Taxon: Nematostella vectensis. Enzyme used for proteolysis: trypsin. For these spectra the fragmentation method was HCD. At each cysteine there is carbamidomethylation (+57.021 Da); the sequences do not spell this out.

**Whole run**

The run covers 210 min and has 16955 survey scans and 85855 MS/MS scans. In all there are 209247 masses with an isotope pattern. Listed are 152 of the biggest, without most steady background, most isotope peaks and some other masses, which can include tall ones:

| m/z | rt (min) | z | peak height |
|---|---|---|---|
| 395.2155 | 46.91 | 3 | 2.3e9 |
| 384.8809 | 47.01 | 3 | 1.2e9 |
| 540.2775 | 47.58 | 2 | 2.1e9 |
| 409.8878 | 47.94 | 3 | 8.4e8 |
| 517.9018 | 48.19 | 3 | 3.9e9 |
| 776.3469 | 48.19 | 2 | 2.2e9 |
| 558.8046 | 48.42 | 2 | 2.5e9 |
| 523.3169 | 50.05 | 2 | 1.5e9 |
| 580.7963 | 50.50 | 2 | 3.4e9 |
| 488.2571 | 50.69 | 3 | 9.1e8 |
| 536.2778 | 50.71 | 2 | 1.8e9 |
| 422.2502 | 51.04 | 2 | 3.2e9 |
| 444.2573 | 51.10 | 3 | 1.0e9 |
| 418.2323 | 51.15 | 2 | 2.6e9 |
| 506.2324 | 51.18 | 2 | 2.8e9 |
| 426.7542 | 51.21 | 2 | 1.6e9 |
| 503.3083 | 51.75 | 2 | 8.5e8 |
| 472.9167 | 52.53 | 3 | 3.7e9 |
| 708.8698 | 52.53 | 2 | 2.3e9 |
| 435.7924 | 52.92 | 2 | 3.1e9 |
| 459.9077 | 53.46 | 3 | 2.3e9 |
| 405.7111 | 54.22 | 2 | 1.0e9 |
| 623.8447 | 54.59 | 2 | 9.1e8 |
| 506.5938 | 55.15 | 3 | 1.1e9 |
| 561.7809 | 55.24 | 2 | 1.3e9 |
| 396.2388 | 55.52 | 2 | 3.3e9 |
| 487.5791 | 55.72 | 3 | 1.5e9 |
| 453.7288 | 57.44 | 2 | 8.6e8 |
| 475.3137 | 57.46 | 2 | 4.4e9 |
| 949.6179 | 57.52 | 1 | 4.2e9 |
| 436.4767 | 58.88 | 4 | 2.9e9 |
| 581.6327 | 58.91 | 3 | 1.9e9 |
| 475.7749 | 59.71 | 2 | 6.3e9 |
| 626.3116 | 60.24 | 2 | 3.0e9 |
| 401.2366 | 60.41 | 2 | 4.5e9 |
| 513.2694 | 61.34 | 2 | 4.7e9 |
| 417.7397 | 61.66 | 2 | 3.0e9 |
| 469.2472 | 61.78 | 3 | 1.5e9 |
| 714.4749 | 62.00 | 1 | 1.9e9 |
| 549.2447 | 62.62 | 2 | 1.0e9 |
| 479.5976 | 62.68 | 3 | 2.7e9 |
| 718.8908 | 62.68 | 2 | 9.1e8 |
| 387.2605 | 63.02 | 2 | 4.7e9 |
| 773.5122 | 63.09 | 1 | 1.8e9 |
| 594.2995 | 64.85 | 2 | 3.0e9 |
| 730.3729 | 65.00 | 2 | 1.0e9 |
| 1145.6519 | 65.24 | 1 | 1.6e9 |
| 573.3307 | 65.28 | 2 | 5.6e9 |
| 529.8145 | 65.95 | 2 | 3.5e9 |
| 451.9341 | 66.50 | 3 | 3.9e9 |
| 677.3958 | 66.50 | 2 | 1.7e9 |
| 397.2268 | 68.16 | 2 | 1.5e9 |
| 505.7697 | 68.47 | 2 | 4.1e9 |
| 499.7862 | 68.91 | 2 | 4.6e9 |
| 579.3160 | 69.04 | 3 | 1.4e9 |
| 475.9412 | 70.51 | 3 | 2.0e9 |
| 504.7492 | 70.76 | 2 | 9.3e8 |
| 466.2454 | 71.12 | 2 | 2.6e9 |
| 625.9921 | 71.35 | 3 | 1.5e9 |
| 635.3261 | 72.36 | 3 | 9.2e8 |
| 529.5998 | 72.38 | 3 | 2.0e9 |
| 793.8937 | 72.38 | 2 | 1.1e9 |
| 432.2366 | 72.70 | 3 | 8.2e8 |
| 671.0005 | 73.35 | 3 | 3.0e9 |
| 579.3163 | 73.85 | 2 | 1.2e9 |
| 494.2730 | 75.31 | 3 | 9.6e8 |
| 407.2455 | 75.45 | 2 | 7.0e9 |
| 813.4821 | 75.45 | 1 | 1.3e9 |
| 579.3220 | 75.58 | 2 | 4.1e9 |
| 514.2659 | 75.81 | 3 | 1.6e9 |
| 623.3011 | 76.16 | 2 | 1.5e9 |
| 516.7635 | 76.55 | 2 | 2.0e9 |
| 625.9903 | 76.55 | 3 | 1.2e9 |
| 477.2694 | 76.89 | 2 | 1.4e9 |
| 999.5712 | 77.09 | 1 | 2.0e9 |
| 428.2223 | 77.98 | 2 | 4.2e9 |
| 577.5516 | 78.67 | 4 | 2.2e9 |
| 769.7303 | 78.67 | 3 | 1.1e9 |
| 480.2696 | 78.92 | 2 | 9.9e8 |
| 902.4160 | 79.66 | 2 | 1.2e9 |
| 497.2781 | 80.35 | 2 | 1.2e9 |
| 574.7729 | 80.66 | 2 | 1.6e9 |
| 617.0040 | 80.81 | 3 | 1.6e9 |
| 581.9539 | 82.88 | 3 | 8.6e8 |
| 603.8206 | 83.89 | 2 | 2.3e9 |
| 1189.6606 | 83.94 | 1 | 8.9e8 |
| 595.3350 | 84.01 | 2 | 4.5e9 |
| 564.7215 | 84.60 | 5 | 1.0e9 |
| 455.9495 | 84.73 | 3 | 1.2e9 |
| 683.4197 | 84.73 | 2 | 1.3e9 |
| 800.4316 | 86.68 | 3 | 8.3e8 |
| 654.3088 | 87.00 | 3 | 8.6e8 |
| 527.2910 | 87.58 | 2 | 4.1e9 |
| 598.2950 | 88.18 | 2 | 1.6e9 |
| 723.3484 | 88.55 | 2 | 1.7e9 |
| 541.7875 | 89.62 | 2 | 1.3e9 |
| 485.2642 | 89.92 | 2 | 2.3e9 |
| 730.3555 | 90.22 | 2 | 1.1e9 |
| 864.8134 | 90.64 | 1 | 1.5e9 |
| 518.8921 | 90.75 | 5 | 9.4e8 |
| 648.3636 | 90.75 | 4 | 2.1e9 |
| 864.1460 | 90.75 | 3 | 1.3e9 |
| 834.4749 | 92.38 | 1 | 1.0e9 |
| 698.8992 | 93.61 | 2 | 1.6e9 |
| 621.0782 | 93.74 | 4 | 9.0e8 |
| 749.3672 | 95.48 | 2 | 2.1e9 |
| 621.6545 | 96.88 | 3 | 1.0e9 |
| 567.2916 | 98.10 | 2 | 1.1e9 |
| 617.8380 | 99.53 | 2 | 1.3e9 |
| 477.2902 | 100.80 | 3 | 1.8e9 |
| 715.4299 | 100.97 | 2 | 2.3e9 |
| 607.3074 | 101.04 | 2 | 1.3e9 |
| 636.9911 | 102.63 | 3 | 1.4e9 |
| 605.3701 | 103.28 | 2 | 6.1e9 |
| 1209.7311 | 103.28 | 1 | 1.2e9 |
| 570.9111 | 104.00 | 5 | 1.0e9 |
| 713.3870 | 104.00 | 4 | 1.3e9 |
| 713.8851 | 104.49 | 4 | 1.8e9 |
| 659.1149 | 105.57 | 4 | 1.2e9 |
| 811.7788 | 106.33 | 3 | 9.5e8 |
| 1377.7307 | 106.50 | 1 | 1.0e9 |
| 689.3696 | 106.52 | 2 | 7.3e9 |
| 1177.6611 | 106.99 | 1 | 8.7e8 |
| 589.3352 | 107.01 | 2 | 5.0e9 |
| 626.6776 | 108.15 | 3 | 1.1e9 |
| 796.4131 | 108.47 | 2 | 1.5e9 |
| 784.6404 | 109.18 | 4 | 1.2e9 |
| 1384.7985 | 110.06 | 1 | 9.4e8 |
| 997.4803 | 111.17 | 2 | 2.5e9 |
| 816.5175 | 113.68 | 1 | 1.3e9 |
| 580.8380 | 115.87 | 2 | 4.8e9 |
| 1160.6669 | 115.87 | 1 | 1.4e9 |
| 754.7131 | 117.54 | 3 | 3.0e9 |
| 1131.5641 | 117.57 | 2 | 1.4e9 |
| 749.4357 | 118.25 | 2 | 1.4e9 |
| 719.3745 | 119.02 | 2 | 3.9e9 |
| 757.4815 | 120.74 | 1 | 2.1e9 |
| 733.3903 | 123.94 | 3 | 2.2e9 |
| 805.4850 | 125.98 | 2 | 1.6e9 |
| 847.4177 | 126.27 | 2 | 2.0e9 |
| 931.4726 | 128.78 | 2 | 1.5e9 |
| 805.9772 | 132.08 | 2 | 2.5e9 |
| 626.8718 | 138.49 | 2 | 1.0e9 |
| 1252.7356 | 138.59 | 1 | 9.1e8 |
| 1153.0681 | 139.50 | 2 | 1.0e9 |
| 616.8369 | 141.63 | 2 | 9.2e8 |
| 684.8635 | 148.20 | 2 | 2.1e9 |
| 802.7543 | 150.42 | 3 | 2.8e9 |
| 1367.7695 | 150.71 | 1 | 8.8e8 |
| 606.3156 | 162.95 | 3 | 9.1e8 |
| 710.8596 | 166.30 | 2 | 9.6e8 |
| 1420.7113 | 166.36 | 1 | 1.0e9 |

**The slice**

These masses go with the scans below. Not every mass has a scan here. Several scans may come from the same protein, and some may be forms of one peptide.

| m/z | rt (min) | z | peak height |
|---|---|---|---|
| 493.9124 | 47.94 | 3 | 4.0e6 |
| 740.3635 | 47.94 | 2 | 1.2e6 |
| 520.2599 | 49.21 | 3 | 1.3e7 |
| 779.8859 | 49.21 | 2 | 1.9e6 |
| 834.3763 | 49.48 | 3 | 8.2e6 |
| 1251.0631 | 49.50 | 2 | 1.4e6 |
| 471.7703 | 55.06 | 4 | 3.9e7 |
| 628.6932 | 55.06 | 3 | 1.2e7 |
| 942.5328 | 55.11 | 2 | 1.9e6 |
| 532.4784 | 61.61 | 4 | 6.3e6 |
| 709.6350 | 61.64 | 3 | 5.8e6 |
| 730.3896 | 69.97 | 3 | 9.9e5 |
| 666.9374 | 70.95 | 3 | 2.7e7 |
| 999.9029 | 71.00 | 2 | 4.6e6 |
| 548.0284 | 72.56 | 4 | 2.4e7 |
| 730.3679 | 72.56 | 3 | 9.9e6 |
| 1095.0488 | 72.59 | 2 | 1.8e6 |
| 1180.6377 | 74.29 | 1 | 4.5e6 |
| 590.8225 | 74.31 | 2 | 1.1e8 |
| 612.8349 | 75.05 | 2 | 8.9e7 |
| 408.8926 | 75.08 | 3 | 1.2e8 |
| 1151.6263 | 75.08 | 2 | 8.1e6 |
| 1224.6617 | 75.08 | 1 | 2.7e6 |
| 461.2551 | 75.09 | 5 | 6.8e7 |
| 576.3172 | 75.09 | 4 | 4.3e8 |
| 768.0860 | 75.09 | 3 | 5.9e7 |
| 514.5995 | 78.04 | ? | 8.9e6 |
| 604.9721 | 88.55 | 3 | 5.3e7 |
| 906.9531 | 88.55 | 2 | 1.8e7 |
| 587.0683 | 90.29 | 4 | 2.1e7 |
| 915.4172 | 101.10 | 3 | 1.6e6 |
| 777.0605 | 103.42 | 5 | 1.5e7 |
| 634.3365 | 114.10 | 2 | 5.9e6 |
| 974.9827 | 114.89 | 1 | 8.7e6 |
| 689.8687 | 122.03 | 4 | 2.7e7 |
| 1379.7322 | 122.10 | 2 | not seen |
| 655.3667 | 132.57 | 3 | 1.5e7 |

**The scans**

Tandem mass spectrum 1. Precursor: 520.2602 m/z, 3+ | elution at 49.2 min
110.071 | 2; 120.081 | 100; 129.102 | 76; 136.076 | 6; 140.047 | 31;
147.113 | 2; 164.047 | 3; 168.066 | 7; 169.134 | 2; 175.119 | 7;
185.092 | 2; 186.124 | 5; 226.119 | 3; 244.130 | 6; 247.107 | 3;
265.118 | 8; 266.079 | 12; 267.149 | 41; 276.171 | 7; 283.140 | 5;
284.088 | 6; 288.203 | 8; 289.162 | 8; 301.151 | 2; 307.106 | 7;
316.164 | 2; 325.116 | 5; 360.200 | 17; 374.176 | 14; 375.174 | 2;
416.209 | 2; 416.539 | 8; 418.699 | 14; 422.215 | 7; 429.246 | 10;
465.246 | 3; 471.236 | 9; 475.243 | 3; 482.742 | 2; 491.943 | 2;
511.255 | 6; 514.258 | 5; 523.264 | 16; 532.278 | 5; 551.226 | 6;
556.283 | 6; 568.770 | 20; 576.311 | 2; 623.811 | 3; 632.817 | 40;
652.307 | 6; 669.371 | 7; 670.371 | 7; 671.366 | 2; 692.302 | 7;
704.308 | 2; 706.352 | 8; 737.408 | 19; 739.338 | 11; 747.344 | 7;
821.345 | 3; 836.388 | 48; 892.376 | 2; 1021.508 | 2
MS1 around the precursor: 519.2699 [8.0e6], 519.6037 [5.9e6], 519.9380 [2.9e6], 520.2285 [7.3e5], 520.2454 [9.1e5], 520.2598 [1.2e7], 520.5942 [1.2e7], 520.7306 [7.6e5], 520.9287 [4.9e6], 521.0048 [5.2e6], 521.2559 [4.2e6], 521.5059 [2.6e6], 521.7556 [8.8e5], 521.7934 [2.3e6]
Suggested sequence: FFKDGKPSEYAGGR
Probability correct: 99%
Source protein: Protein disulfide-isomerase (NEMVEDRAFT_v1g118540, A7SHH5)
Ions assigned:
imm(F)	120.081
imm(Y)	136.076
y1	175.119
internal-PS	185.092
internal-GK	186.124
internal-KD	244.130
a2	267.149
internal-FK	276.171
y3	289.162
internal-KDG	301.151
y4	360.200
y8++	418.699
y12+++	422.215
internal-KDGK	429.246
y13+++	471.236
y9++	482.742
y10++	511.255
parent-H2O+++	514.258
y5	523.264
y11++	568.770
y12-H2O++	623.811
y12++	632.817
y6	652.307
y13++	706.352
y7	739.338
y8	836.388
y10	1021.508

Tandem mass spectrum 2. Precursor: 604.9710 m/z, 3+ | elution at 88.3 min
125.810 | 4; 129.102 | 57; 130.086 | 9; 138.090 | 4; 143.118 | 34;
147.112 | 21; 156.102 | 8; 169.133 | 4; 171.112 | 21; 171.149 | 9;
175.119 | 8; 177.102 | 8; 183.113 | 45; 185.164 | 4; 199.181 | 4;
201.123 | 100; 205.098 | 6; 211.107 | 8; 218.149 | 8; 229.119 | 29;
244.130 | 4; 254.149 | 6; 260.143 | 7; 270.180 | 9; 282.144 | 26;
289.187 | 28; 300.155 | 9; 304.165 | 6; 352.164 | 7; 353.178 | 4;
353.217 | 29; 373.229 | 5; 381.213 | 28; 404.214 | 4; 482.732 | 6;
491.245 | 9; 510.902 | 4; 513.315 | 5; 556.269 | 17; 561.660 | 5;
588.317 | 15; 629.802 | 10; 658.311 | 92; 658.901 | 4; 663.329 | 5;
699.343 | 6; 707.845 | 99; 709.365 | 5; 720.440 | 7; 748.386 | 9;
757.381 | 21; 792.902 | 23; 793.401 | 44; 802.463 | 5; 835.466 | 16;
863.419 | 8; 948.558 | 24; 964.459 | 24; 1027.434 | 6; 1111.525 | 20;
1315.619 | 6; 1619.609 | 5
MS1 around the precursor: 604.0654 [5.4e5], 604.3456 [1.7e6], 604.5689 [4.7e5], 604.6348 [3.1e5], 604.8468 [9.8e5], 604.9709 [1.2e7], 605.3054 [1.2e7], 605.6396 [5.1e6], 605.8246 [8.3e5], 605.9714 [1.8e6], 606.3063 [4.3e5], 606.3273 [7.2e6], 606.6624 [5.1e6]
Suggested sequence: EVAVVGFFTDKESDAAK
Probability correct: 99%
Source protein: Protein disulfide-isomerase (NEMVEDRAFT_v1g118540, A7SHH5)
Ions assigned:
y1-H2O	129.102
y1-NH3	130.086
internal-VA-CO	143.118
y1	147.112
internal-VA	171.112
internal-GF-CO	177.102
a2	201.123
internal-GF	205.098
b2-H2O	211.107
y2	218.149
b2	229.119
internal-DK	244.130
internal-VAV	270.180
b3-H2O	282.144
y3	289.187
b3	300.155
internal-VGF	304.165
internal-GFF	352.164
b4-H2O	381.213
y4	404.214
y9++	482.732
y5	491.245
y10++	556.269
y11++	629.802
y12++	658.311
y13++	707.845
y7	748.386
y14++	757.381
y15++	792.902
y8	863.419
y9	964.459
y10	1111.525
y12	1315.619

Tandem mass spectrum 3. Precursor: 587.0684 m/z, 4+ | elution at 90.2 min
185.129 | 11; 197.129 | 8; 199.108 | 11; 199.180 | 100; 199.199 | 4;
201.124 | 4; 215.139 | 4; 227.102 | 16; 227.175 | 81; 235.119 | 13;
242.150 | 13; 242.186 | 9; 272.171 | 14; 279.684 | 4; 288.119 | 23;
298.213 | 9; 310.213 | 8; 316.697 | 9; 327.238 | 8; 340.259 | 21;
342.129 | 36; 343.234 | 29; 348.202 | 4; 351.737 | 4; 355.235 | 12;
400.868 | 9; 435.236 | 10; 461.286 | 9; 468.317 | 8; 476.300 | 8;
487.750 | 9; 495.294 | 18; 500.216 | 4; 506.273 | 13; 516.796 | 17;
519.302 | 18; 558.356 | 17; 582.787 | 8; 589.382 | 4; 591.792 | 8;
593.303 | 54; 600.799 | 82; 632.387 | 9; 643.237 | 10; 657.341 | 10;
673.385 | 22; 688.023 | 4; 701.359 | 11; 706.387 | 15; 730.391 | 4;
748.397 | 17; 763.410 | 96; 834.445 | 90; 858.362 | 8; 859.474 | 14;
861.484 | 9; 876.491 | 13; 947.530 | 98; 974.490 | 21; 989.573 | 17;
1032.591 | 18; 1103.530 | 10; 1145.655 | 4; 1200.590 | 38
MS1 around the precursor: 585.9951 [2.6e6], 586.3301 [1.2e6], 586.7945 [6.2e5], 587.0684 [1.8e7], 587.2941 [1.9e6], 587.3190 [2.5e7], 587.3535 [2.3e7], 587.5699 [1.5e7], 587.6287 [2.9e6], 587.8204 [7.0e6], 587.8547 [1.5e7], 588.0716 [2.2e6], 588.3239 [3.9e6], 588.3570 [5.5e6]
Suggested sequence: (carb)-LKPHLLSAEIPEDWDSKPVK
Probability correct: 30%
Source protein: Protein disulfide-isomerase (NEMVEDRAFT_v1g118540, A7SHH5), if the peptide is right
Ions assigned:
y5++	279.684
internal-SAE	288.119
b5++	316.697
internal-PED	342.129
y3	343.234
internal-PHL	348.202
y10+++	400.868
internal-PHLL	461.286
internal-KPHL	476.300
y8++	487.750
b9++	516.796
b4	519.302
y5	558.356
y10-H2O++	591.792
y10++	600.799
b5	632.387
internal-PEDWD	643.237
y11++	657.341
y6	673.385
y19+++	730.391
y7	859.474
y8	974.490
b9	1032.591
y9	1103.530
b10	1145.655
y10	1200.590

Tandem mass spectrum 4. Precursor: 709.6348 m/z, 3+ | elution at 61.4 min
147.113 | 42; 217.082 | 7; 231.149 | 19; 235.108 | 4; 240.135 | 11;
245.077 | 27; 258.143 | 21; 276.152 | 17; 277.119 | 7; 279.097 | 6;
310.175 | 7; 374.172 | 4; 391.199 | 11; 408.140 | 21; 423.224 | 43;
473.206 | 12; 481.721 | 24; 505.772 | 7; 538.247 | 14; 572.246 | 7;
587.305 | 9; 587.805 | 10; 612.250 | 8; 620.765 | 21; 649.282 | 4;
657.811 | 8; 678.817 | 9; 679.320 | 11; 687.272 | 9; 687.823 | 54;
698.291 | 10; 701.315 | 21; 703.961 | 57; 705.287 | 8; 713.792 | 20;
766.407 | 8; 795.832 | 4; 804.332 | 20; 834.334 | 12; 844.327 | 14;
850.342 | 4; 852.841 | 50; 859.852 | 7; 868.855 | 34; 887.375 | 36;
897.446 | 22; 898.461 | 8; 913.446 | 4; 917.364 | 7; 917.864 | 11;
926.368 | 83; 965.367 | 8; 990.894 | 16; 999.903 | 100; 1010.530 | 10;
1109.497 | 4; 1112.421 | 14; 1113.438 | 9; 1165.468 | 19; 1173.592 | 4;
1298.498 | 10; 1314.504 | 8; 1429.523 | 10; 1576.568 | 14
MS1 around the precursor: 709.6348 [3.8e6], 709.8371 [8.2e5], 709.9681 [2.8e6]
Suggested sequence: KFDEGRNDYDGEYDFEK
Probability correct: 99%
Source protein: Protein disulfide-isomerase (NEMVEDRAFT_v1g118540, A7SHH5)
Ions assigned:
y1	147.113
internal-DE-CO	217.082
internal-DE	245.077
y2-H2O	258.143
y2	276.152
internal-FE	277.119
internal-DY	279.097
b3-NH3	374.172
b3	391.199
internal-EYD	408.140
y3	423.224
b8-NH3++	473.206
b8++	481.721
y4	538.247
b10-NH3++	612.250
b10++	620.765
b11++	649.282
y5	701.315
parent-NH3+++	703.961
b12-NH3++	705.287
b12++	713.792
y13-NH3++	795.832
y13++	804.332
b14-NH3++	844.327
b14++	852.841
y14-H2O++	859.852
y14++	868.855
y7	887.375
b15-H2O++	917.364
b15-NH3++	917.864
b15++	926.368
b16++	990.894
y16++	999.903
y9	1165.468

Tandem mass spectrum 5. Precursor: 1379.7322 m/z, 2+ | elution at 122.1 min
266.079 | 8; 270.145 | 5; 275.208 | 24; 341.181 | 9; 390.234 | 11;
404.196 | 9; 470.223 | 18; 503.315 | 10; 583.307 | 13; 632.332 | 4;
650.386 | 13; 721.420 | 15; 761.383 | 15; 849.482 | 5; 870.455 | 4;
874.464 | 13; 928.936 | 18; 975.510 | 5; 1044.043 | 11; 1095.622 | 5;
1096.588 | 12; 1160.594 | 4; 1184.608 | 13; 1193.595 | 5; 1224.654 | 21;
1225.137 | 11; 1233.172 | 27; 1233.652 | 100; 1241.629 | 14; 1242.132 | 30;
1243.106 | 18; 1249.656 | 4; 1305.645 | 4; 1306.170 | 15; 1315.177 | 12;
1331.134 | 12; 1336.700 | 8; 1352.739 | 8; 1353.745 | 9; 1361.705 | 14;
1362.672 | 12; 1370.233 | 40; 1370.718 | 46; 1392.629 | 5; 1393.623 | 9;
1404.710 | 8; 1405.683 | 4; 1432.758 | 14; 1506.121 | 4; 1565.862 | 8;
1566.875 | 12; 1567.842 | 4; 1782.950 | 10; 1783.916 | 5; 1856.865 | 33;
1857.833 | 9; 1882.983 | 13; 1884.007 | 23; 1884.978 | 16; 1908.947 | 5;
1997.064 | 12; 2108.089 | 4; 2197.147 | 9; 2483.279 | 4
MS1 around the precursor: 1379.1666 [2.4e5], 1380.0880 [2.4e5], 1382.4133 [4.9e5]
Suggested sequence: YKPTAAEITSENVKEFVQAFLDKK at M+2
Probability correct: 65%
Also possible: YKPTAAEITSEN(deam)VKEFVQAFLDKK at M+1 (prob. 30%)
Source protein: Protein disulfide-isomerase (NEMVEDRAFT_v1g118540, A7SHH5)
Ions assigned, taking the likeliest candidate:
internal-PTA	270.145
y2	275.208
internal-PTAA	341.181
y3	390.234
internal-PTAAE	470.223
y4	503.315
internal-PTAAEI	583.307
b6	632.332
y5	650.386
y6	721.420
b7	761.383
y7	849.482
b8	874.464
b9	975.510
y9	1095.622
y21++	1184.608
y10	1224.654
y22++	1233.172
b22++	1241.629
b22++ iso1	1242.132
b12	1305.645
y11	1352.739
y11 iso1	1353.745
parent-NH3++	1370.233
b13	1404.710
y13	1565.862
y13 iso1	1566.875
y16	1882.983
y18-NH3	2108.089

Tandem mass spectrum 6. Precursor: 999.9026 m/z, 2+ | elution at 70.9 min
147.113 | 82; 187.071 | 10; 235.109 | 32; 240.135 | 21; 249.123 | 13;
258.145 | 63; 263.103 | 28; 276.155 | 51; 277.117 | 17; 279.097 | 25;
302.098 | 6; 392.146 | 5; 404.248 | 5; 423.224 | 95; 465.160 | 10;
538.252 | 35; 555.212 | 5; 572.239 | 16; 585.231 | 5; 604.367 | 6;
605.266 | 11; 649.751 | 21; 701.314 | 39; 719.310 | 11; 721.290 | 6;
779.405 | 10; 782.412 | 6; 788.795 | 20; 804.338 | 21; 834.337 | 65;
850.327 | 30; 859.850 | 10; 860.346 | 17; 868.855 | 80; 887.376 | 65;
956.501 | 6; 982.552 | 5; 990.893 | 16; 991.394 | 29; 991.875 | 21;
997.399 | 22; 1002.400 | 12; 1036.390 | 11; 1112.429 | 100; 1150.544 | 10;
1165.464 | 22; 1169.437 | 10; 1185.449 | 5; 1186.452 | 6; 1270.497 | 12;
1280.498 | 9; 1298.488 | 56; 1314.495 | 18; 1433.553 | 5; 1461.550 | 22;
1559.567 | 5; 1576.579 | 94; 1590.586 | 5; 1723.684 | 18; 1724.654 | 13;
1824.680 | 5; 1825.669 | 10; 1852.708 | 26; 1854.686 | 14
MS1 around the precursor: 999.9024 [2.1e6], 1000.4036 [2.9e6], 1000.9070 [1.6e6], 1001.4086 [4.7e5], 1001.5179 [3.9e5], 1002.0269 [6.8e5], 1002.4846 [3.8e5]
Relative to scan 4, the neutral mass is about 128.09 Da lighter. Shared peaks include scan 4's y2, y3, y4, y5, y7, y9, y13++ and y14++. Shifted by that mass, divided by the ion's charge: scan 4's b3 to 263.103 (b2 here), b11++ to 585.231 (b10++ here), b12++ to 649.751 (b11++ here), b14++ to 788.795 (b13++ here).
Suggested sequence: FDEGRNDYDGEYDFEK
Probability correct: 99%
Source protein: Protein disulfide-isomerase (NEMVEDRAFT_v1g118540, A7SHH5)
Ions assigned:
y1	147.113
internal-EG	187.071
a2	235.109
internal-FE-CO	249.123
y2-H2O	258.145
b2	263.103
y2	276.155
internal-FE	277.117
internal-DY	279.097
internal-DEG	302.098
b3	392.146
y3	423.224
internal-YDGE	465.160
y4	538.252
internal-EYDF	555.212
b10++	585.231
b5	605.266
b11++	649.751
y5	701.314
b6	719.310
b13++	788.795
y13++	804.338
b7	834.337
y14-H2O++	859.850
y14-NH3++	860.346
y14++	868.855
y7	887.376
parent-H2O++	990.893
parent-NH3++	991.394
b8	997.399
y8	1002.400
b9	1112.429
y9	1165.464
b10	1169.437
a11	1270.497
y10	1280.498
b11	1298.488
a12	1433.553
b12	1461.550
b13-NH3	1559.567
b13	1576.579
b15	1852.708

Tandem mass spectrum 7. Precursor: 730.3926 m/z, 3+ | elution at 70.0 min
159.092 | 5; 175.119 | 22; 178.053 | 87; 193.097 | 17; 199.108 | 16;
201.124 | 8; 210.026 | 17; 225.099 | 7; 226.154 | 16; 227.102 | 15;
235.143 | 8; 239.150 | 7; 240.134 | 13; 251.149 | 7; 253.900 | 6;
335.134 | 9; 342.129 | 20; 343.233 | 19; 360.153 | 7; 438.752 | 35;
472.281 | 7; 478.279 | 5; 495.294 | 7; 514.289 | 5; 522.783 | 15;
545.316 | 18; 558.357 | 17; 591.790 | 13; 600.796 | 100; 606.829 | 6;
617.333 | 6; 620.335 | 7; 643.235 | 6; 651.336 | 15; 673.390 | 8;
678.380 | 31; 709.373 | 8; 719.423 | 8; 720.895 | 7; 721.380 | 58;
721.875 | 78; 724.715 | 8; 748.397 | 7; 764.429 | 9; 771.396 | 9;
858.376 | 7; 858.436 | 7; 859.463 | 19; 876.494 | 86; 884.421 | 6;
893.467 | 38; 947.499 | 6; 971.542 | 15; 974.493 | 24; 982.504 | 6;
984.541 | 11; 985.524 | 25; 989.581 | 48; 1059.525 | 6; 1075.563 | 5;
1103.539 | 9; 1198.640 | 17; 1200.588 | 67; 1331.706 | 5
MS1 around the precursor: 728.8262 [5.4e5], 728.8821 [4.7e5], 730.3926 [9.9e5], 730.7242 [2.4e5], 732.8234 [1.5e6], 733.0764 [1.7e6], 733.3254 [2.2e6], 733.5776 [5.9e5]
Suggested sequence: KPHLLSAEIPEDWDSKPVK
Probability correct: 99%
Source protein: Protein disulfide-isomerase (NEMVEDRAFT_v1g118540, A7SHH5)
Ions assigned:
imm(W)	159.092
internal-PE-CO	199.108
internal-LS	201.124
b2	226.154
internal-PE	227.102
internal-HL	251.149
internal-PED	342.129
y3	343.233
b8++	438.752
b9++	495.294
y5	558.357
y10-H2O++	591.790
y10++	600.796
internal-PEDWD	643.235
y6	673.390
y12++	721.875
parent-NH3+++	724.715
y7	859.463
b8	876.494
y8	974.493
y17++	982.504
b9	989.581
y9	1103.539
b11-NH3	1198.640
y10	1200.588

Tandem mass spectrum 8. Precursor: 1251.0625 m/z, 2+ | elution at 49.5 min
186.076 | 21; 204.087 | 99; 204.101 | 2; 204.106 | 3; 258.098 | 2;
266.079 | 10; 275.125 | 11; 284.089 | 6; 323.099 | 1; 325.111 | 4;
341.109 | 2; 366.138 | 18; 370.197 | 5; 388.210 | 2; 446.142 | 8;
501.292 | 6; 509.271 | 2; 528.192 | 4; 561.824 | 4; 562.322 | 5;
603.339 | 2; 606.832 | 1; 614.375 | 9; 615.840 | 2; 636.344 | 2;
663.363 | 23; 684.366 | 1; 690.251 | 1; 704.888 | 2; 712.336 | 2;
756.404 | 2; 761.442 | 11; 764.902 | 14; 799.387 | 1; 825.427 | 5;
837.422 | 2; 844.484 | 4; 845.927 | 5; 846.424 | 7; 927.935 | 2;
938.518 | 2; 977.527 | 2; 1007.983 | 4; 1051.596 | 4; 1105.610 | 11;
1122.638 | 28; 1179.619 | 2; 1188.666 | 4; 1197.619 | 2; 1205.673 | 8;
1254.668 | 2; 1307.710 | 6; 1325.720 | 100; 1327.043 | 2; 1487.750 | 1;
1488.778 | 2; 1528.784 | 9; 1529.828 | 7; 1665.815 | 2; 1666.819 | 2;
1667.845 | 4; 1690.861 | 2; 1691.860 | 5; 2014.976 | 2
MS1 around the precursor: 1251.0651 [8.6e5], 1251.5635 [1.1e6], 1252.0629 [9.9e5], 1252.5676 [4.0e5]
Suggested sequence: HHILLFTN(HexNAc2Hex6)K
Probability correct: 90%
Source protein: Protein disulfide-isomerase (NEMVEDRAFT_v1g118540, A7SHH5)
Ions assigned:
HexNAc-H2O	186.076
HexNAc	204.087
b2	275.125
HexHexNAc	366.138
b3-H2O	370.197
b3	388.210
b4	501.292
y4	509.271
Hex2HexNAc	528.192
Y0++	561.824
Y0++ iso1	562.322
b5	614.375
Y1++	663.363
b6	761.442
Y2++	764.902
b7-H2O	844.484
Y3++	845.927
Y3++ iso1	846.424
Y5++	1007.983
Y0	1122.638
Y1	1325.720
Y2	1528.784
Y3	1690.861

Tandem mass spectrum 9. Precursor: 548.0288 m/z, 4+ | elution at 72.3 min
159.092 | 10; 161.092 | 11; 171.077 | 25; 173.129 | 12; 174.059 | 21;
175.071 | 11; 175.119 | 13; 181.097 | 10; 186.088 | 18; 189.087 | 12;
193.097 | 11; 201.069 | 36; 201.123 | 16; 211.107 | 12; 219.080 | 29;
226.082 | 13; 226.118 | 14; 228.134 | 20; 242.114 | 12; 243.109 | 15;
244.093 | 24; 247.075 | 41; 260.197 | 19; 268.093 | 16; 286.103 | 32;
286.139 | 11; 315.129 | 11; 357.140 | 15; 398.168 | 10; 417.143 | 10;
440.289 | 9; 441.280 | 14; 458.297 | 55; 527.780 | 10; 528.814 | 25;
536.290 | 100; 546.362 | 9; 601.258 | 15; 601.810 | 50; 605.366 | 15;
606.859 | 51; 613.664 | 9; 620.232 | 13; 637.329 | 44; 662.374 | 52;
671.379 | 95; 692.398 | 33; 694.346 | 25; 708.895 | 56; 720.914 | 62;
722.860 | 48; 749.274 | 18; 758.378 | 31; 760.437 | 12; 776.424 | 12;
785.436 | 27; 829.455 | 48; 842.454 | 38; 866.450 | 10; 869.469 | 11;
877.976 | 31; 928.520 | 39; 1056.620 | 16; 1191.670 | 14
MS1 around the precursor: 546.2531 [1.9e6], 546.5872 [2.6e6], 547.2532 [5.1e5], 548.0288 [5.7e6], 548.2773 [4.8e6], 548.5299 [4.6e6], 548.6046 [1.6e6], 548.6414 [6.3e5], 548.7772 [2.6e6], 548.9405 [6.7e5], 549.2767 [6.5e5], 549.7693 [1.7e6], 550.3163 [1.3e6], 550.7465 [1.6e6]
Suggested sequence: MDSTANEVEGVKVHSFPTIK
Probability correct: 99%
Source protein: Protein disulfide-isomerase (NEMVEDRAFT_v1g118540, A7SHH5)
Ions assigned:
internal-ST-CO	161.092
internal-ST-H2O	171.077
internal-AN	186.088
internal-ST	189.087
a2	219.080
internal-NE-H2O	226.082
internal-NE	244.093
b2	247.075
y2	260.197
internal-VEG	286.139
internal-ANE	315.129
b4-H2O	417.143
y4-H2O	440.289
y4	458.297
y9++	528.814
y5	605.366
y11++	606.859
b6	620.232
y12-H2O++	662.374
y12++	671.379
y6	692.398
y13++	720.914
b7	749.274
y14-H2O++	776.424
y14++	785.436
y7	829.455
y15++	842.454
y16-NH3++	869.469
y16++	877.976
y8	928.520
y9	1056.620

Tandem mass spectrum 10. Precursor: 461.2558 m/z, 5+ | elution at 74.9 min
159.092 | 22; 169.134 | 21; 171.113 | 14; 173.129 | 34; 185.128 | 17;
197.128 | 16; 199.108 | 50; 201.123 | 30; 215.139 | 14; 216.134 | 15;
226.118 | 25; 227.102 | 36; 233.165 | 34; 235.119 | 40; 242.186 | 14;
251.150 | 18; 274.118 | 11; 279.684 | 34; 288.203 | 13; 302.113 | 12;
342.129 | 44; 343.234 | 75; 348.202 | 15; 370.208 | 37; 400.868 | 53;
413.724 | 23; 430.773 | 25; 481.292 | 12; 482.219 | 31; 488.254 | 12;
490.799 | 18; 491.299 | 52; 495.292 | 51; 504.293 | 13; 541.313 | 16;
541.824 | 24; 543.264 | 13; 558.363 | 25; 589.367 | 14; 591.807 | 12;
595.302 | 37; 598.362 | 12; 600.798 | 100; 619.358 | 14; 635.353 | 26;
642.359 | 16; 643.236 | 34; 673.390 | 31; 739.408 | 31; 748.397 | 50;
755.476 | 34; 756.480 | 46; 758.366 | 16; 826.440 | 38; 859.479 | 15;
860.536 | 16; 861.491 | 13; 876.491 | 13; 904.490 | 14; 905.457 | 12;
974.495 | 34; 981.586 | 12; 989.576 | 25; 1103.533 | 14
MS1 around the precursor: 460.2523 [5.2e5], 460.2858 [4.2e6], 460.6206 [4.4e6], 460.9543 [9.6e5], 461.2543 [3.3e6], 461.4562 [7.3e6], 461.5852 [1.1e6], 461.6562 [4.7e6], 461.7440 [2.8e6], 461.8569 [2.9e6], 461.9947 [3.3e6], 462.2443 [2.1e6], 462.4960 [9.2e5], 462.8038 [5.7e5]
Compared with scan 7, the neutral mass is about 113.09 Da heavier. Recurring here: scan 7's y3, y5, y6, y8, y9 and y10++. Moved by the same mass, divided by the ion's charge: that scan's b8 to 989.576 (b9 here), b8++ to 495.292 (b9++ here).
Suggested sequence: LKPHLLSAEIPEDWDSKPVK
Probability correct: 99%
Source protein: Protein disulfide-isomerase (NEMVEDRAFT_v1g118540, A7SHH5)
Ions assigned:
imm(W)	159.092
b2	242.186
y5++	279.684
internal-PED	342.129
y3	343.234
internal-PHL	348.202
y10+++	400.868
b8++	430.773
b9++	495.292
y9-H2O++	543.264
y5	558.363
y10++	600.798
internal-PHLLSA	619.358
internal-PEDWD	643.236
y6	673.390
b8	860.536
y8	974.495
b9	989.576
y9	1103.533

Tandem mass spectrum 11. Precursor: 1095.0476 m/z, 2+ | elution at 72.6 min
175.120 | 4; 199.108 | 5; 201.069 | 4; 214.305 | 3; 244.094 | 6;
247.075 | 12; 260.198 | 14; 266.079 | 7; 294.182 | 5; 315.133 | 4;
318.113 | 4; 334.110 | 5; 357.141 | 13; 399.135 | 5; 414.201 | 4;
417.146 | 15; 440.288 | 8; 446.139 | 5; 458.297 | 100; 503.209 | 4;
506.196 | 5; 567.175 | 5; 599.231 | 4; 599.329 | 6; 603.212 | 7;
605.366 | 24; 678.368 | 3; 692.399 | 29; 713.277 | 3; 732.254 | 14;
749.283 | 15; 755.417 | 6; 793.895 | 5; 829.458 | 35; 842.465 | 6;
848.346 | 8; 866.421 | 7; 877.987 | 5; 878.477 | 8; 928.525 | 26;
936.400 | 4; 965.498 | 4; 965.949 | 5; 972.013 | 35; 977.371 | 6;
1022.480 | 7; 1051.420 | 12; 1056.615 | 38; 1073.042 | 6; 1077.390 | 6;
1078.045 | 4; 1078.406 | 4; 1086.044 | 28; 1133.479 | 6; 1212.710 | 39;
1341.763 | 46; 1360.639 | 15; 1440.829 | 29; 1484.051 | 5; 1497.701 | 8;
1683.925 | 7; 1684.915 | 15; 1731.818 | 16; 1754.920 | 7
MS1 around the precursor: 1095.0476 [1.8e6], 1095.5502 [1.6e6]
The same neutral mass as scan 9, in a different charge state and at about the same time. Recurring here: that scan's y4, y5, y6, y7, y8, y9, y15++ and y16++.
Suggested sequence: MDSTANEVEGVKVHSFPTIK
Probability correct: 99%
Source protein: Protein disulfide-isomerase (NEMVEDRAFT_v1g118540, A7SHH5)
Ions assigned:
internal-PT	199.108
internal-NE	244.094
b2	247.075
y2	260.198
internal-ANE	315.133
b3	334.110
internal-ANEV	414.201
b4-H2O	417.146
y4-H2O	440.288
y4	458.297
b5	506.196
b6-NH3	603.212
y5	605.366
y6	692.399
b7-NH3	732.254
b7	749.283
y7	829.458
y15++	842.465
b8	848.346
b16++	866.421
y16++	877.987
y8	928.525
y18++	972.013
b9	977.371
y9	1056.615
parent-H2O++	1086.044
b11	1133.479
y11	1212.710
y12	1341.763
b13	1360.639
y13	1440.829
b14	1497.701
y15	1683.925
b16	1731.818
y16	1754.920

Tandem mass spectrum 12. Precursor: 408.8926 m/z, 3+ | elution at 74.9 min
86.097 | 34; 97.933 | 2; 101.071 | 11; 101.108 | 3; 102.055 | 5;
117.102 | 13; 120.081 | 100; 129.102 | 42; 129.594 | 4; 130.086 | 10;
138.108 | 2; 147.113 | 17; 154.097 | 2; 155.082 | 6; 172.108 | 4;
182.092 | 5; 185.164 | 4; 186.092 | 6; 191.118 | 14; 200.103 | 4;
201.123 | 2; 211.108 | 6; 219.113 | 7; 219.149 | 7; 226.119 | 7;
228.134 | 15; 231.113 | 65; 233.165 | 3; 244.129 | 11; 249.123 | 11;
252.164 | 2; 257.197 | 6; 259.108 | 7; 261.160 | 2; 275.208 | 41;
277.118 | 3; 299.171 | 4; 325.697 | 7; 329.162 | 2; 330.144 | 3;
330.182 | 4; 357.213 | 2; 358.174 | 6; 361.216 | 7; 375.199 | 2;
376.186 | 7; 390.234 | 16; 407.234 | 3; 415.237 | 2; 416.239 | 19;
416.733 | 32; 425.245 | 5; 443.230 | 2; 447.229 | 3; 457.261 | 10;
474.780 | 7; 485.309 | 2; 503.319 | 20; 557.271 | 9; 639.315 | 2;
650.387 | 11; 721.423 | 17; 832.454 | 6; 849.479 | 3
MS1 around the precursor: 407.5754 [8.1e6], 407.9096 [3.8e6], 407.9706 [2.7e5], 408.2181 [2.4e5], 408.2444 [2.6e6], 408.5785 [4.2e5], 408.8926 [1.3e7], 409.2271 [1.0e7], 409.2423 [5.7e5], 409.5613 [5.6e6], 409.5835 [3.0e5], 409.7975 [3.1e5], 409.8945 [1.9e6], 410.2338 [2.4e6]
Suggested sequence: EFVQAFLDKK
Probability correct: 99%
Source protein: Protein disulfide-isomerase (NEMVEDRAFT_v1g118540, A7SHH5)
Ions assigned:
imm(L/I)	86.097
imm(Q)	101.071
imm(K)	101.108
a1	102.055
imm(F)	120.081
y1-H2O	129.102
y2-NH3++	129.594
y1-NH3	130.086
y2++	138.108
y1	147.113
internal-QA-CO	172.108
internal-AF-CO	191.118
internal-QA	200.103
internal-AF	219.113
internal-VQ	228.134
internal-FL-CO	233.165
internal-DK	244.129
a2	249.123
y4++	252.164
y2-H2O	257.197
b2-H2O	259.108
internal-FL	261.160
y2	275.208
b2	277.118
internal-VQA	299.171
y5++	325.697
internal-LDK	357.213
b3-H2O	358.174
y6++	361.216
b3	376.186
y3	390.234
y7-H2O++	416.239
y7-NH3++	416.733
y7++	425.245
y8++	474.780
y4-H2O	485.309
y4	503.319
b5-H2O	557.271
y5	650.387
y6	721.423
y7-NH3	832.454
y7	849.479

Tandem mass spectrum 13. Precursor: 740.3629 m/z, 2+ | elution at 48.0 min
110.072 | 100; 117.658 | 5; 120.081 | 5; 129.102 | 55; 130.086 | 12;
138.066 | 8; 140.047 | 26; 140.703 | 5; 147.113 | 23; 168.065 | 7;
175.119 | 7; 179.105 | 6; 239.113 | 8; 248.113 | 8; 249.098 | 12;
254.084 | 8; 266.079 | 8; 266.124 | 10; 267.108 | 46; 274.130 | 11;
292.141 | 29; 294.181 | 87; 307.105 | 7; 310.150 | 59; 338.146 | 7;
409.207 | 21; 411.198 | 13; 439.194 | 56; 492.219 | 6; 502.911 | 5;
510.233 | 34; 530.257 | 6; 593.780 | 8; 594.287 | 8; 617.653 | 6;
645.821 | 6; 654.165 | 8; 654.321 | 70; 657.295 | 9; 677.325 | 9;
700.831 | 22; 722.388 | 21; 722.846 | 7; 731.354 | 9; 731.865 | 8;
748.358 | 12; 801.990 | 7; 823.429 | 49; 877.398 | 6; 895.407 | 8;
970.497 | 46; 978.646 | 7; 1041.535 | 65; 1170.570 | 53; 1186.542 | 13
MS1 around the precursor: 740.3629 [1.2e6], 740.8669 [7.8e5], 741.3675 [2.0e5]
Suggested sequence: ATHEAFTGGAKDFK
Probability correct: 99%
Source protein: Protein disulfide-isomerase (NEMVEDRAFT_v1g118540, A7SHH5)
Ions assigned:
imm(H)	110.072
imm(F)	120.081
y1-H2O	129.102
y1-NH3	130.086
y1	147.113
internal-TH	239.113
internal-HE-H2O	249.098
internal-HE	267.108
b3-H2O	292.141
y2	294.181
b3	310.150
internal-HEA	338.146
y3	409.207
a4	411.198
b4	439.194
b5-H2O	492.219
b5	510.233
b12++	593.780
y12++	654.321
b6	657.295
y7	722.388
parent-H2O++	731.354
y8	823.429
y9	970.497
y10	1041.535
y11	1170.570
b12	1186.542

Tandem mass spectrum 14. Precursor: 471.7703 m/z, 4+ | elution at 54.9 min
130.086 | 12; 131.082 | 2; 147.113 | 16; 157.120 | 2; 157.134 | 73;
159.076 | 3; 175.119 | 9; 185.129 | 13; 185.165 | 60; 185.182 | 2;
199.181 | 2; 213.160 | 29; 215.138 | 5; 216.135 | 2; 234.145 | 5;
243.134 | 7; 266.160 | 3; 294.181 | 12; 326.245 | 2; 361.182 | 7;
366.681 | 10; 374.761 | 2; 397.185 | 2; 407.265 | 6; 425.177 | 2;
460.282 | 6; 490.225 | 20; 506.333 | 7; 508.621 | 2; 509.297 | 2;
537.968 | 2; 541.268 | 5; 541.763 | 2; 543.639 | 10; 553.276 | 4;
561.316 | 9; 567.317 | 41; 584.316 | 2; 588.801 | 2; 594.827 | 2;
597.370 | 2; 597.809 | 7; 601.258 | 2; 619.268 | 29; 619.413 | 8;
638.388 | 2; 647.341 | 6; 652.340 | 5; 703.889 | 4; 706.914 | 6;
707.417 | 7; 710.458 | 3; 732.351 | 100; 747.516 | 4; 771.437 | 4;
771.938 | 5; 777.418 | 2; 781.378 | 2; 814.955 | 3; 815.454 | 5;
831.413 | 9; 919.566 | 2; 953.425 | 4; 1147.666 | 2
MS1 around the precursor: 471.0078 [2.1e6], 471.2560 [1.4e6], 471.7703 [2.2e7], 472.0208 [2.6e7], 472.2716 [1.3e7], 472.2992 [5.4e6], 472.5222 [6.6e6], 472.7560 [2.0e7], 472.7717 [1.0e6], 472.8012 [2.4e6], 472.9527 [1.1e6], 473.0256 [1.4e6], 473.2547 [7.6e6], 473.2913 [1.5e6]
Suggested sequence: AIASEHKVEGDKIVLFK
Probability correct: 99%
Source protein: Protein disulfide-isomerase (NEMVEDRAFT_v1g118540, A7SHH5)
Ions assigned:
y1-NH3	130.086
y1	147.113
a2	157.134
b2	185.129
y2	294.181
y3	407.265
internal-ASEH	425.177
y8++	460.282
y4	506.333
y14+++	543.639
y15+++	567.317
y5	619.413
y11++	638.388
y12++	706.914
y12++ iso1	707.417
y6	747.516
y13++	771.437
y13++ iso1	771.938
y14++	814.955
y14++ iso1	815.454
y8	919.566
y10	1147.666
Looks chimeric with: LVLEEADR, 2+, precursor 472.76. Ions: y1 175.119, b2 213.160, b3 326.245, y3 361.182, y4 490.225, y5 619.268, y6 732.351

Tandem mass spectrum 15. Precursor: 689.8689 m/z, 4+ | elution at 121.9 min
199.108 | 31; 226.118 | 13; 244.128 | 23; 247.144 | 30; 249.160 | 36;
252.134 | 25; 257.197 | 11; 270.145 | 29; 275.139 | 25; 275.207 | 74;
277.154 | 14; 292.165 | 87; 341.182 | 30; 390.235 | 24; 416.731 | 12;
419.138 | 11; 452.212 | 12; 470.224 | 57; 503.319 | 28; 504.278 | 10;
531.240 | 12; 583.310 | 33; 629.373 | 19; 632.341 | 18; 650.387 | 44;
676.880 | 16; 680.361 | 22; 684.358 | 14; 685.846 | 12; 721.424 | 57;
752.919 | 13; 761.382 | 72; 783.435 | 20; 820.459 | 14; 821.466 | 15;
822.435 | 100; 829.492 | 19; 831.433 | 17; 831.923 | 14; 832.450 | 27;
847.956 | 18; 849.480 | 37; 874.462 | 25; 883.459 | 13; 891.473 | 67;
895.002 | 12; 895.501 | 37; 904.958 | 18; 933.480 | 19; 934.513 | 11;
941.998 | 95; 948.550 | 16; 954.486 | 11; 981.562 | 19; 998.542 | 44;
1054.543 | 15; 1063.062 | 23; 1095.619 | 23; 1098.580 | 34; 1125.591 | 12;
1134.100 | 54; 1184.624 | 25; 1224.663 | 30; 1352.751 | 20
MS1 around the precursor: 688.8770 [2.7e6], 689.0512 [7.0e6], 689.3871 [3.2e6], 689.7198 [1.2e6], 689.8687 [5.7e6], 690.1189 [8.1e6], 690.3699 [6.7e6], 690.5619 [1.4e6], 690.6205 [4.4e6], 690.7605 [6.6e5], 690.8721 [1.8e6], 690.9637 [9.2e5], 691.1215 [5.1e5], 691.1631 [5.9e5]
Compared with scan 12, this peptide measures about 1531.79 Da heavier. Recurring here: scan 12's y2, y3, y4, y5, y6 and y7.
Suggested sequence: YKPTAAEITSENVKEFVQAFLDKK
Probability correct: 99%
Source protein: Protein disulfide-isomerase (NEMVEDRAFT_v1g118540, A7SHH5)
Ions assigned:
internal-PT	199.108
internal-DK	244.128
internal-FV	247.144
internal-PTA-H2O	252.134
y2-H2O	257.197
internal-PTA	270.145
b2-NH3	275.139
y2	275.207
b2	292.165
internal-PTAA	341.182
y3	390.235
y7-NH3++	416.731
internal-PTAAE	470.224
y4	503.319
internal-VKEF	504.278
internal-PTAAEI	583.310
b6	632.341
y5	650.387
y11++	676.880
y6	721.424
b7	761.382
y13++	783.435
y22+++	822.435
y7-NH3	832.450
y14++	847.956
y7	849.480
b8	874.462
y15++	891.473
b16++	904.958
y16-NH3++	933.480
y16++	941.998
y8	948.550
b17++	954.486
y17++	998.542
y18-NH3++	1054.543
y18++	1063.062
y9	1095.619
y19++	1098.580
y20-NH3++	1125.591
y20++	1134.100
y21++	1184.624
y10	1224.663
y11	1352.751

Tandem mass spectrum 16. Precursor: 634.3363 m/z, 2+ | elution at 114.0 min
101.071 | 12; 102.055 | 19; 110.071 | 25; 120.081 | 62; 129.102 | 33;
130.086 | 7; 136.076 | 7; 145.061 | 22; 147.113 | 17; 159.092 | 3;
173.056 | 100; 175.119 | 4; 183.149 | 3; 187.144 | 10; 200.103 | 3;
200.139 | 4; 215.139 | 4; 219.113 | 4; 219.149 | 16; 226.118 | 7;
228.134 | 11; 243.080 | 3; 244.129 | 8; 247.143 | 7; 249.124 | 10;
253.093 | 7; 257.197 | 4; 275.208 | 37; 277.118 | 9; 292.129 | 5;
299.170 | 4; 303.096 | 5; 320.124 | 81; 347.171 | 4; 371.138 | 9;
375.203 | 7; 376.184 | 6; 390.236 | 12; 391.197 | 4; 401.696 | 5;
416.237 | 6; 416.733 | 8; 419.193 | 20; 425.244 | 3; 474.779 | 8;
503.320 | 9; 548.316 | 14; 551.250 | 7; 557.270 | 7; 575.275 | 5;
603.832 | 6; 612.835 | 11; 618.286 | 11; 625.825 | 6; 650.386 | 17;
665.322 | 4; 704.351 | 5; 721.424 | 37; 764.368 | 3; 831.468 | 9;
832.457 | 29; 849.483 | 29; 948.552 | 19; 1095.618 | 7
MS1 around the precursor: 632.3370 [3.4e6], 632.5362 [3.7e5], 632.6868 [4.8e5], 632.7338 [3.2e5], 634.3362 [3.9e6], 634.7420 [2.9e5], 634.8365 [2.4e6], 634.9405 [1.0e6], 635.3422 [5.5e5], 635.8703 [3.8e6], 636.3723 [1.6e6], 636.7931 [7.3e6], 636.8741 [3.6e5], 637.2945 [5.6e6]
Compared with scan 12, the neutral mass is about 43.00 Da heavier. The peaks in common include that scan's y2, y3, y4, y5, y6, y7, y7++ and y8++. Shifted by that mass: scan 12's b2 to 320.124, b3 to 419.193.
Suggested sequence: (carb)-EFVQAFLDKK
Probability correct: 90%
Source protein: Protein disulfide-isomerase (NEMVEDRAFT_v1g118540, A7SHH5)
Ions assigned:
imm(Q)	101.071
imm(E)	102.055
imm(F)	120.081
y1-H2O	129.102
y1-NH3	130.086
a1	145.061
y1	147.113
b1	173.056
internal-QA	200.103
internal-VQ-CO	200.139
internal-AF	219.113
internal-FV-CO	219.149
internal-VQ	228.134
internal-DK	244.129
internal-FV	247.143
y2-H2O	257.197
y2	275.208
a2	292.129
internal-VQA	299.170
b2	320.124
internal-QAF	347.171
internal-FVQ	375.203
internal-FLD	376.184
y3	390.236
a3	391.197
y7-H2O++	416.237
y7-NH3++	416.733
b3	419.193
y7++	425.244
y8++	474.779
y4	503.320
y9++	548.316
b5	618.286
parent-NH3++	625.825
y5	650.386
y6	721.424
y7-H2O	831.468
y7-NH3	832.457
y7	849.483
y8	948.552
y9	1095.618

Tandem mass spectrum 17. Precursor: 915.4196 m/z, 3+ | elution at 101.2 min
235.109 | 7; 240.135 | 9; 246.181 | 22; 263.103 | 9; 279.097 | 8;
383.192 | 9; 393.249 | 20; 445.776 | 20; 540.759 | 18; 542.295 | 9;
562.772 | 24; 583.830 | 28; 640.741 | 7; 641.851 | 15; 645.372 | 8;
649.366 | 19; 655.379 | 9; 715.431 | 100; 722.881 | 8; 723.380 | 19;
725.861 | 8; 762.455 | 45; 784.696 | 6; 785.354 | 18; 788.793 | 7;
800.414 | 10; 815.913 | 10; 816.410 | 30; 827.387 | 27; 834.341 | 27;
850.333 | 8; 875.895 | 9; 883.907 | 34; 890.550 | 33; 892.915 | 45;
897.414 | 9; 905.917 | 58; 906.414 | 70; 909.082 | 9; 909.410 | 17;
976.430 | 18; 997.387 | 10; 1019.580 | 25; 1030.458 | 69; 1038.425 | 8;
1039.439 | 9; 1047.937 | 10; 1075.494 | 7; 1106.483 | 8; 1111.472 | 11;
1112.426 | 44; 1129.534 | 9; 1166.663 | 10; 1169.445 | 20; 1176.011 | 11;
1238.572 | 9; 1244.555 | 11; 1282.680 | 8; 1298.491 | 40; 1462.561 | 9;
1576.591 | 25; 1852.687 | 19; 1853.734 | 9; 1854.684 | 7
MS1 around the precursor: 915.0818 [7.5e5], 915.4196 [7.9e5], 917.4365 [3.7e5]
Suggested sequence: FDEGRNDYDGEYDFEKIQQFVK at M+2
Probability correct: 99%
Source protein: Protein disulfide-isomerase (NEMVEDRAFT_v1g118540, A7SHH5)
Ions assigned:
a2	235.109
y2	246.181
b2	263.103
y3	393.249
y7++	445.776
y9++	583.830
b11-H2O++	640.741
y5	649.366
y11++	722.881
y11++ iso1	723.380
y6	762.455
b13++	788.793
y13++	815.913
y13++ iso1	816.410
y20+++	827.387
b7	834.341
y7	890.550
parent-NH3+++	909.082
parent-NH3+++ iso1	909.410
b8	997.387
y8	1019.580
b17-H2O++	1038.425
b18++	1111.472
b9	1112.426
y9	1166.663
b10	1169.445
b11	1298.491
b13	1576.591
b15	1852.687

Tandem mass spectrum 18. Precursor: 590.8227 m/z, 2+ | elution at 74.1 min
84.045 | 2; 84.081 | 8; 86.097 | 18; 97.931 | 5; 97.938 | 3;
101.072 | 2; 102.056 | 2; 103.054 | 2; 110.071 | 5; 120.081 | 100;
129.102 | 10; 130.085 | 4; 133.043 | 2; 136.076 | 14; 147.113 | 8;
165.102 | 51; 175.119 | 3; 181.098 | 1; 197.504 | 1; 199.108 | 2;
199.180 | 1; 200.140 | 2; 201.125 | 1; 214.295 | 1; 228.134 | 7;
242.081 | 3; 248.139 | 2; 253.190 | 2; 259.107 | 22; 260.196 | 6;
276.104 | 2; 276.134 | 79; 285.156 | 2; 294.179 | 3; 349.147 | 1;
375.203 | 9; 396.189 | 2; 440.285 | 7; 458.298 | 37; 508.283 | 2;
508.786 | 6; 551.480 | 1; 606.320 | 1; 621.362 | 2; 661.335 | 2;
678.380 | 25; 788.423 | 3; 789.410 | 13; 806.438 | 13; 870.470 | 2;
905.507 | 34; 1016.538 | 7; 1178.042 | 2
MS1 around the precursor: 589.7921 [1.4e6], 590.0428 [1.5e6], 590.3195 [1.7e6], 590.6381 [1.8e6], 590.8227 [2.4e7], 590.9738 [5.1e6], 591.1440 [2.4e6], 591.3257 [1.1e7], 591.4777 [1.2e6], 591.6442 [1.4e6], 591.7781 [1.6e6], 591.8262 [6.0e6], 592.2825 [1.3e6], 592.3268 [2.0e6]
Suggested sequence: FQVQGYPTIK
Probability correct: 99%
Source protein: Protein disulfide-isomerase (NEMVEDRAFT_v1g118540, A7SHH5)
Ions assigned:
imm(Q-NH3)	84.045
imm(K-NH3)	84.081
imm(L/I)	86.097
imm(Q)	101.072
imm(F)	120.081
y1-H2O	129.102
y1-NH3	130.085
imm(Y)	136.076
y1	147.113
internal-PT-H2O	181.098
internal-PT	199.108
internal-QV-CO	200.140
internal-QV	228.134
a2	248.139
b2-NH3	259.107
y2	260.196
b2	276.134
internal-VQG	285.156
internal-QGY	349.147
b3	375.203
y4-H2O	440.285
y4	458.298
y9-H2O++	508.283
y5	621.362
y6	678.380
y7-H2O	788.423
y7-NH3	789.410
y7	806.438
y8	905.507

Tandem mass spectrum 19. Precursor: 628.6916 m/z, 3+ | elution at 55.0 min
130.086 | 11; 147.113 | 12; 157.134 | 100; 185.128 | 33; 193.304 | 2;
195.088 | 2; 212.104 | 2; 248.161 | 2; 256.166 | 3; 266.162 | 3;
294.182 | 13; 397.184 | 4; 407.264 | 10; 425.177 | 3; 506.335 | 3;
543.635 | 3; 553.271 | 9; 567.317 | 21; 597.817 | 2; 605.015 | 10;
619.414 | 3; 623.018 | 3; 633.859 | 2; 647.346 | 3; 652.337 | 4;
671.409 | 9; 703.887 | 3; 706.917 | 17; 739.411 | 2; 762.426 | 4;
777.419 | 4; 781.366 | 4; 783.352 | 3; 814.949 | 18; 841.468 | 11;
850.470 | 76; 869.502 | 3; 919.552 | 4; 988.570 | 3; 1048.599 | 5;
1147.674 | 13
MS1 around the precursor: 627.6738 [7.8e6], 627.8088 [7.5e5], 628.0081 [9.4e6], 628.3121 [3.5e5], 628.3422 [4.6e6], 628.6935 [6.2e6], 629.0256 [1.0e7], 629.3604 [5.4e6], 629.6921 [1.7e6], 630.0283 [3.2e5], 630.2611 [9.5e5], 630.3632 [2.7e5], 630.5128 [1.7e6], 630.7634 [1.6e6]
Same neutral mass as scan 14, at another charge and at about the same time. Recurring here: that scan's y4, y5, y8, y10, y12++, y14++, y14+++ and y15+++.
Suggested sequence: AIASEHKVEGDKIVLFK
Probability correct: 99%
Source protein: Protein disulfide-isomerase (NEMVEDRAFT_v1g118540, A7SHH5)
Ions assigned:
y1-NH3	130.086
y1	147.113
a2	157.134
b2	185.128
b3	256.166
internal-HK	266.162
y2	294.182
y3	407.264
internal-ASEH	425.177
y4	506.335
y14+++	543.635
y15+++	567.317
y16+++	605.015
y5	619.414
parent-NH3+++	623.018
y12++	706.917
b14++	739.411
y13-H2O++	762.426
y14++	814.949
y15-H2O++	841.468
y15++	850.470
y8	919.552
y9	1048.599
y10	1147.674

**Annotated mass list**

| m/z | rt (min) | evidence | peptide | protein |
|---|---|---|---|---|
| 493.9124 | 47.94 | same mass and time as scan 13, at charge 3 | ATHEAFTGGAKDFK | Protein disulfide-isomerase (A7SHH5) |
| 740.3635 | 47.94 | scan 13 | ATHEAFTGGAKDFK | Protein disulfide-isomerase (A7SHH5) |
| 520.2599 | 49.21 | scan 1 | FFKDGKPSEYAGGR | Protein disulfide-isomerase (A7SHH5) |
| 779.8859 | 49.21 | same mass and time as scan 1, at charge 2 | FFKDGKPSEYAGGR | Protein disulfide-isomerase (A7SHH5) |
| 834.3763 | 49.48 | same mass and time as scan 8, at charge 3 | HHILLFTN(HexNAc2Hex6)K | Protein disulfide-isomerase (A7SHH5) |
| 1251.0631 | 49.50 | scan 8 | HHILLFTN(HexNAc2Hex6)K | Protein disulfide-isomerase (A7SHH5) |
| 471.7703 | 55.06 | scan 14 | AIASEHKVEGDKIVLFK | Protein disulfide-isomerase (A7SHH5) |
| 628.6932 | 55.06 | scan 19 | AIASEHKVEGDKIVLFK | Protein disulfide-isomerase (A7SHH5) |
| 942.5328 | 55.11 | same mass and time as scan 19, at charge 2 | AIASEHKVEGDKIVLFK | Protein disulfide-isomerase (A7SHH5) |
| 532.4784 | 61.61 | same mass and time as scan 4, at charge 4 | KFDEGRNDYDGEYDFEK | Protein disulfide-isomerase (A7SHH5) |
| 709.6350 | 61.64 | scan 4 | KFDEGRNDYDGEYDFEK | Protein disulfide-isomerase (A7SHH5) |
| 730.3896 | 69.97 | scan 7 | KPHLLSAEIPEDWDSKPVK | Protein disulfide-isomerase (A7SHH5) |
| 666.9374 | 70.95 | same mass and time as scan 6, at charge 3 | FDEGRNDYDGEYDFEK | Protein disulfide-isomerase (A7SHH5) |
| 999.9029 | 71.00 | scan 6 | FDEGRNDYDGEYDFEK | Protein disulfide-isomerase (A7SHH5) |
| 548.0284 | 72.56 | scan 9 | MDSTANEVEGVKVHSFPTIK | Protein disulfide-isomerase (A7SHH5) |
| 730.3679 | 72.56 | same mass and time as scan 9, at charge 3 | MDSTANEVEGVKVHSFPTIK | Protein disulfide-isomerase (A7SHH5) |
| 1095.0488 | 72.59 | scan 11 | MDSTANEVEGVKVHSFPTIK | Protein disulfide-isomerase (A7SHH5) |
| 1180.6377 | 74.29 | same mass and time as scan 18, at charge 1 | FQVQGYPTIK | Protein disulfide-isomerase (A7SHH5) |
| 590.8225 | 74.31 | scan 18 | FQVQGYPTIK | Protein disulfide-isomerase (A7SHH5) |
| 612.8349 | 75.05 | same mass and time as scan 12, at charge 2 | EFVQAFLDKK | Protein disulfide-isomerase (A7SHH5) |
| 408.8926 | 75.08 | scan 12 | EFVQAFLDKK | Protein disulfide-isomerase (A7SHH5) |
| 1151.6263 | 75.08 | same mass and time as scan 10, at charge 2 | LKPHLLSAEIPEDWDSKPVK | Protein disulfide-isomerase (A7SHH5) |
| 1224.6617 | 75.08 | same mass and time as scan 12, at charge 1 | EFVQAFLDKK | Protein disulfide-isomerase (A7SHH5) |
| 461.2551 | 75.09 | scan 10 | LKPHLLSAEIPEDWDSKPVK | Protein disulfide-isomerase (A7SHH5) |
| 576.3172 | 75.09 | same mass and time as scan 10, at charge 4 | LKPHLLSAEIPEDWDSKPVK | Protein disulfide-isomerase (A7SHH5) |
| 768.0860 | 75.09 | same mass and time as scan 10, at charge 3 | LKPHLLSAEIPEDWDSKPVK | Protein disulfide-isomerase (A7SHH5) |
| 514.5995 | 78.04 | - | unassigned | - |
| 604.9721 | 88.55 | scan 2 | EVAVVGFFTDKESDAAK | Protein disulfide-isomerase (A7SHH5) |
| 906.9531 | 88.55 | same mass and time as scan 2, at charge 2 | EVAVVGFFTDKESDAAK | Protein disulfide-isomerase (A7SHH5) |
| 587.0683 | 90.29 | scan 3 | (carb)-LKPHLLSAEIPEDWDSKPVK (only a guess) | Protein disulfide-isomerase (A7SHH5), if the peptide is right |
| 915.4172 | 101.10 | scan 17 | FDEGRNDYDGEYDFEKIQQFVK at M+2 | Protein disulfide-isomerase (A7SHH5) |
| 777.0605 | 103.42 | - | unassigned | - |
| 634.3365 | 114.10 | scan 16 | (carb)-EFVQAFLDKK | Protein disulfide-isomerase (A7SHH5) |
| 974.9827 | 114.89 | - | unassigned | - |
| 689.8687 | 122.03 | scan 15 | YKPTAAEITSENVKEFVQAFLDKK | Protein disulfide-isomerase (A7SHH5) |
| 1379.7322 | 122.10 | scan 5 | YKPTAAEITSENVKEFVQAFLDKK at M+2 (uncertain) | Protein disulfide-isomerase (A7SHH5) |
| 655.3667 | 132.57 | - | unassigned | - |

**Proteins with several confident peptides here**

- Scans 1, 2, 4, 5, 6, 7, 8, 9, 10, 11, 12, 13, 14, 15, 16, 17, 18 and 19: 14 peptides of Protein disulfide-isomerase (NEMVEDRAFT_v1g118540, A7SHH5). These scans cover residues 94-117, 150-166, 187-226, 251-259, 266-279, 324-367 and 422-441 of its 481 residues. Scan 3 may belong here too.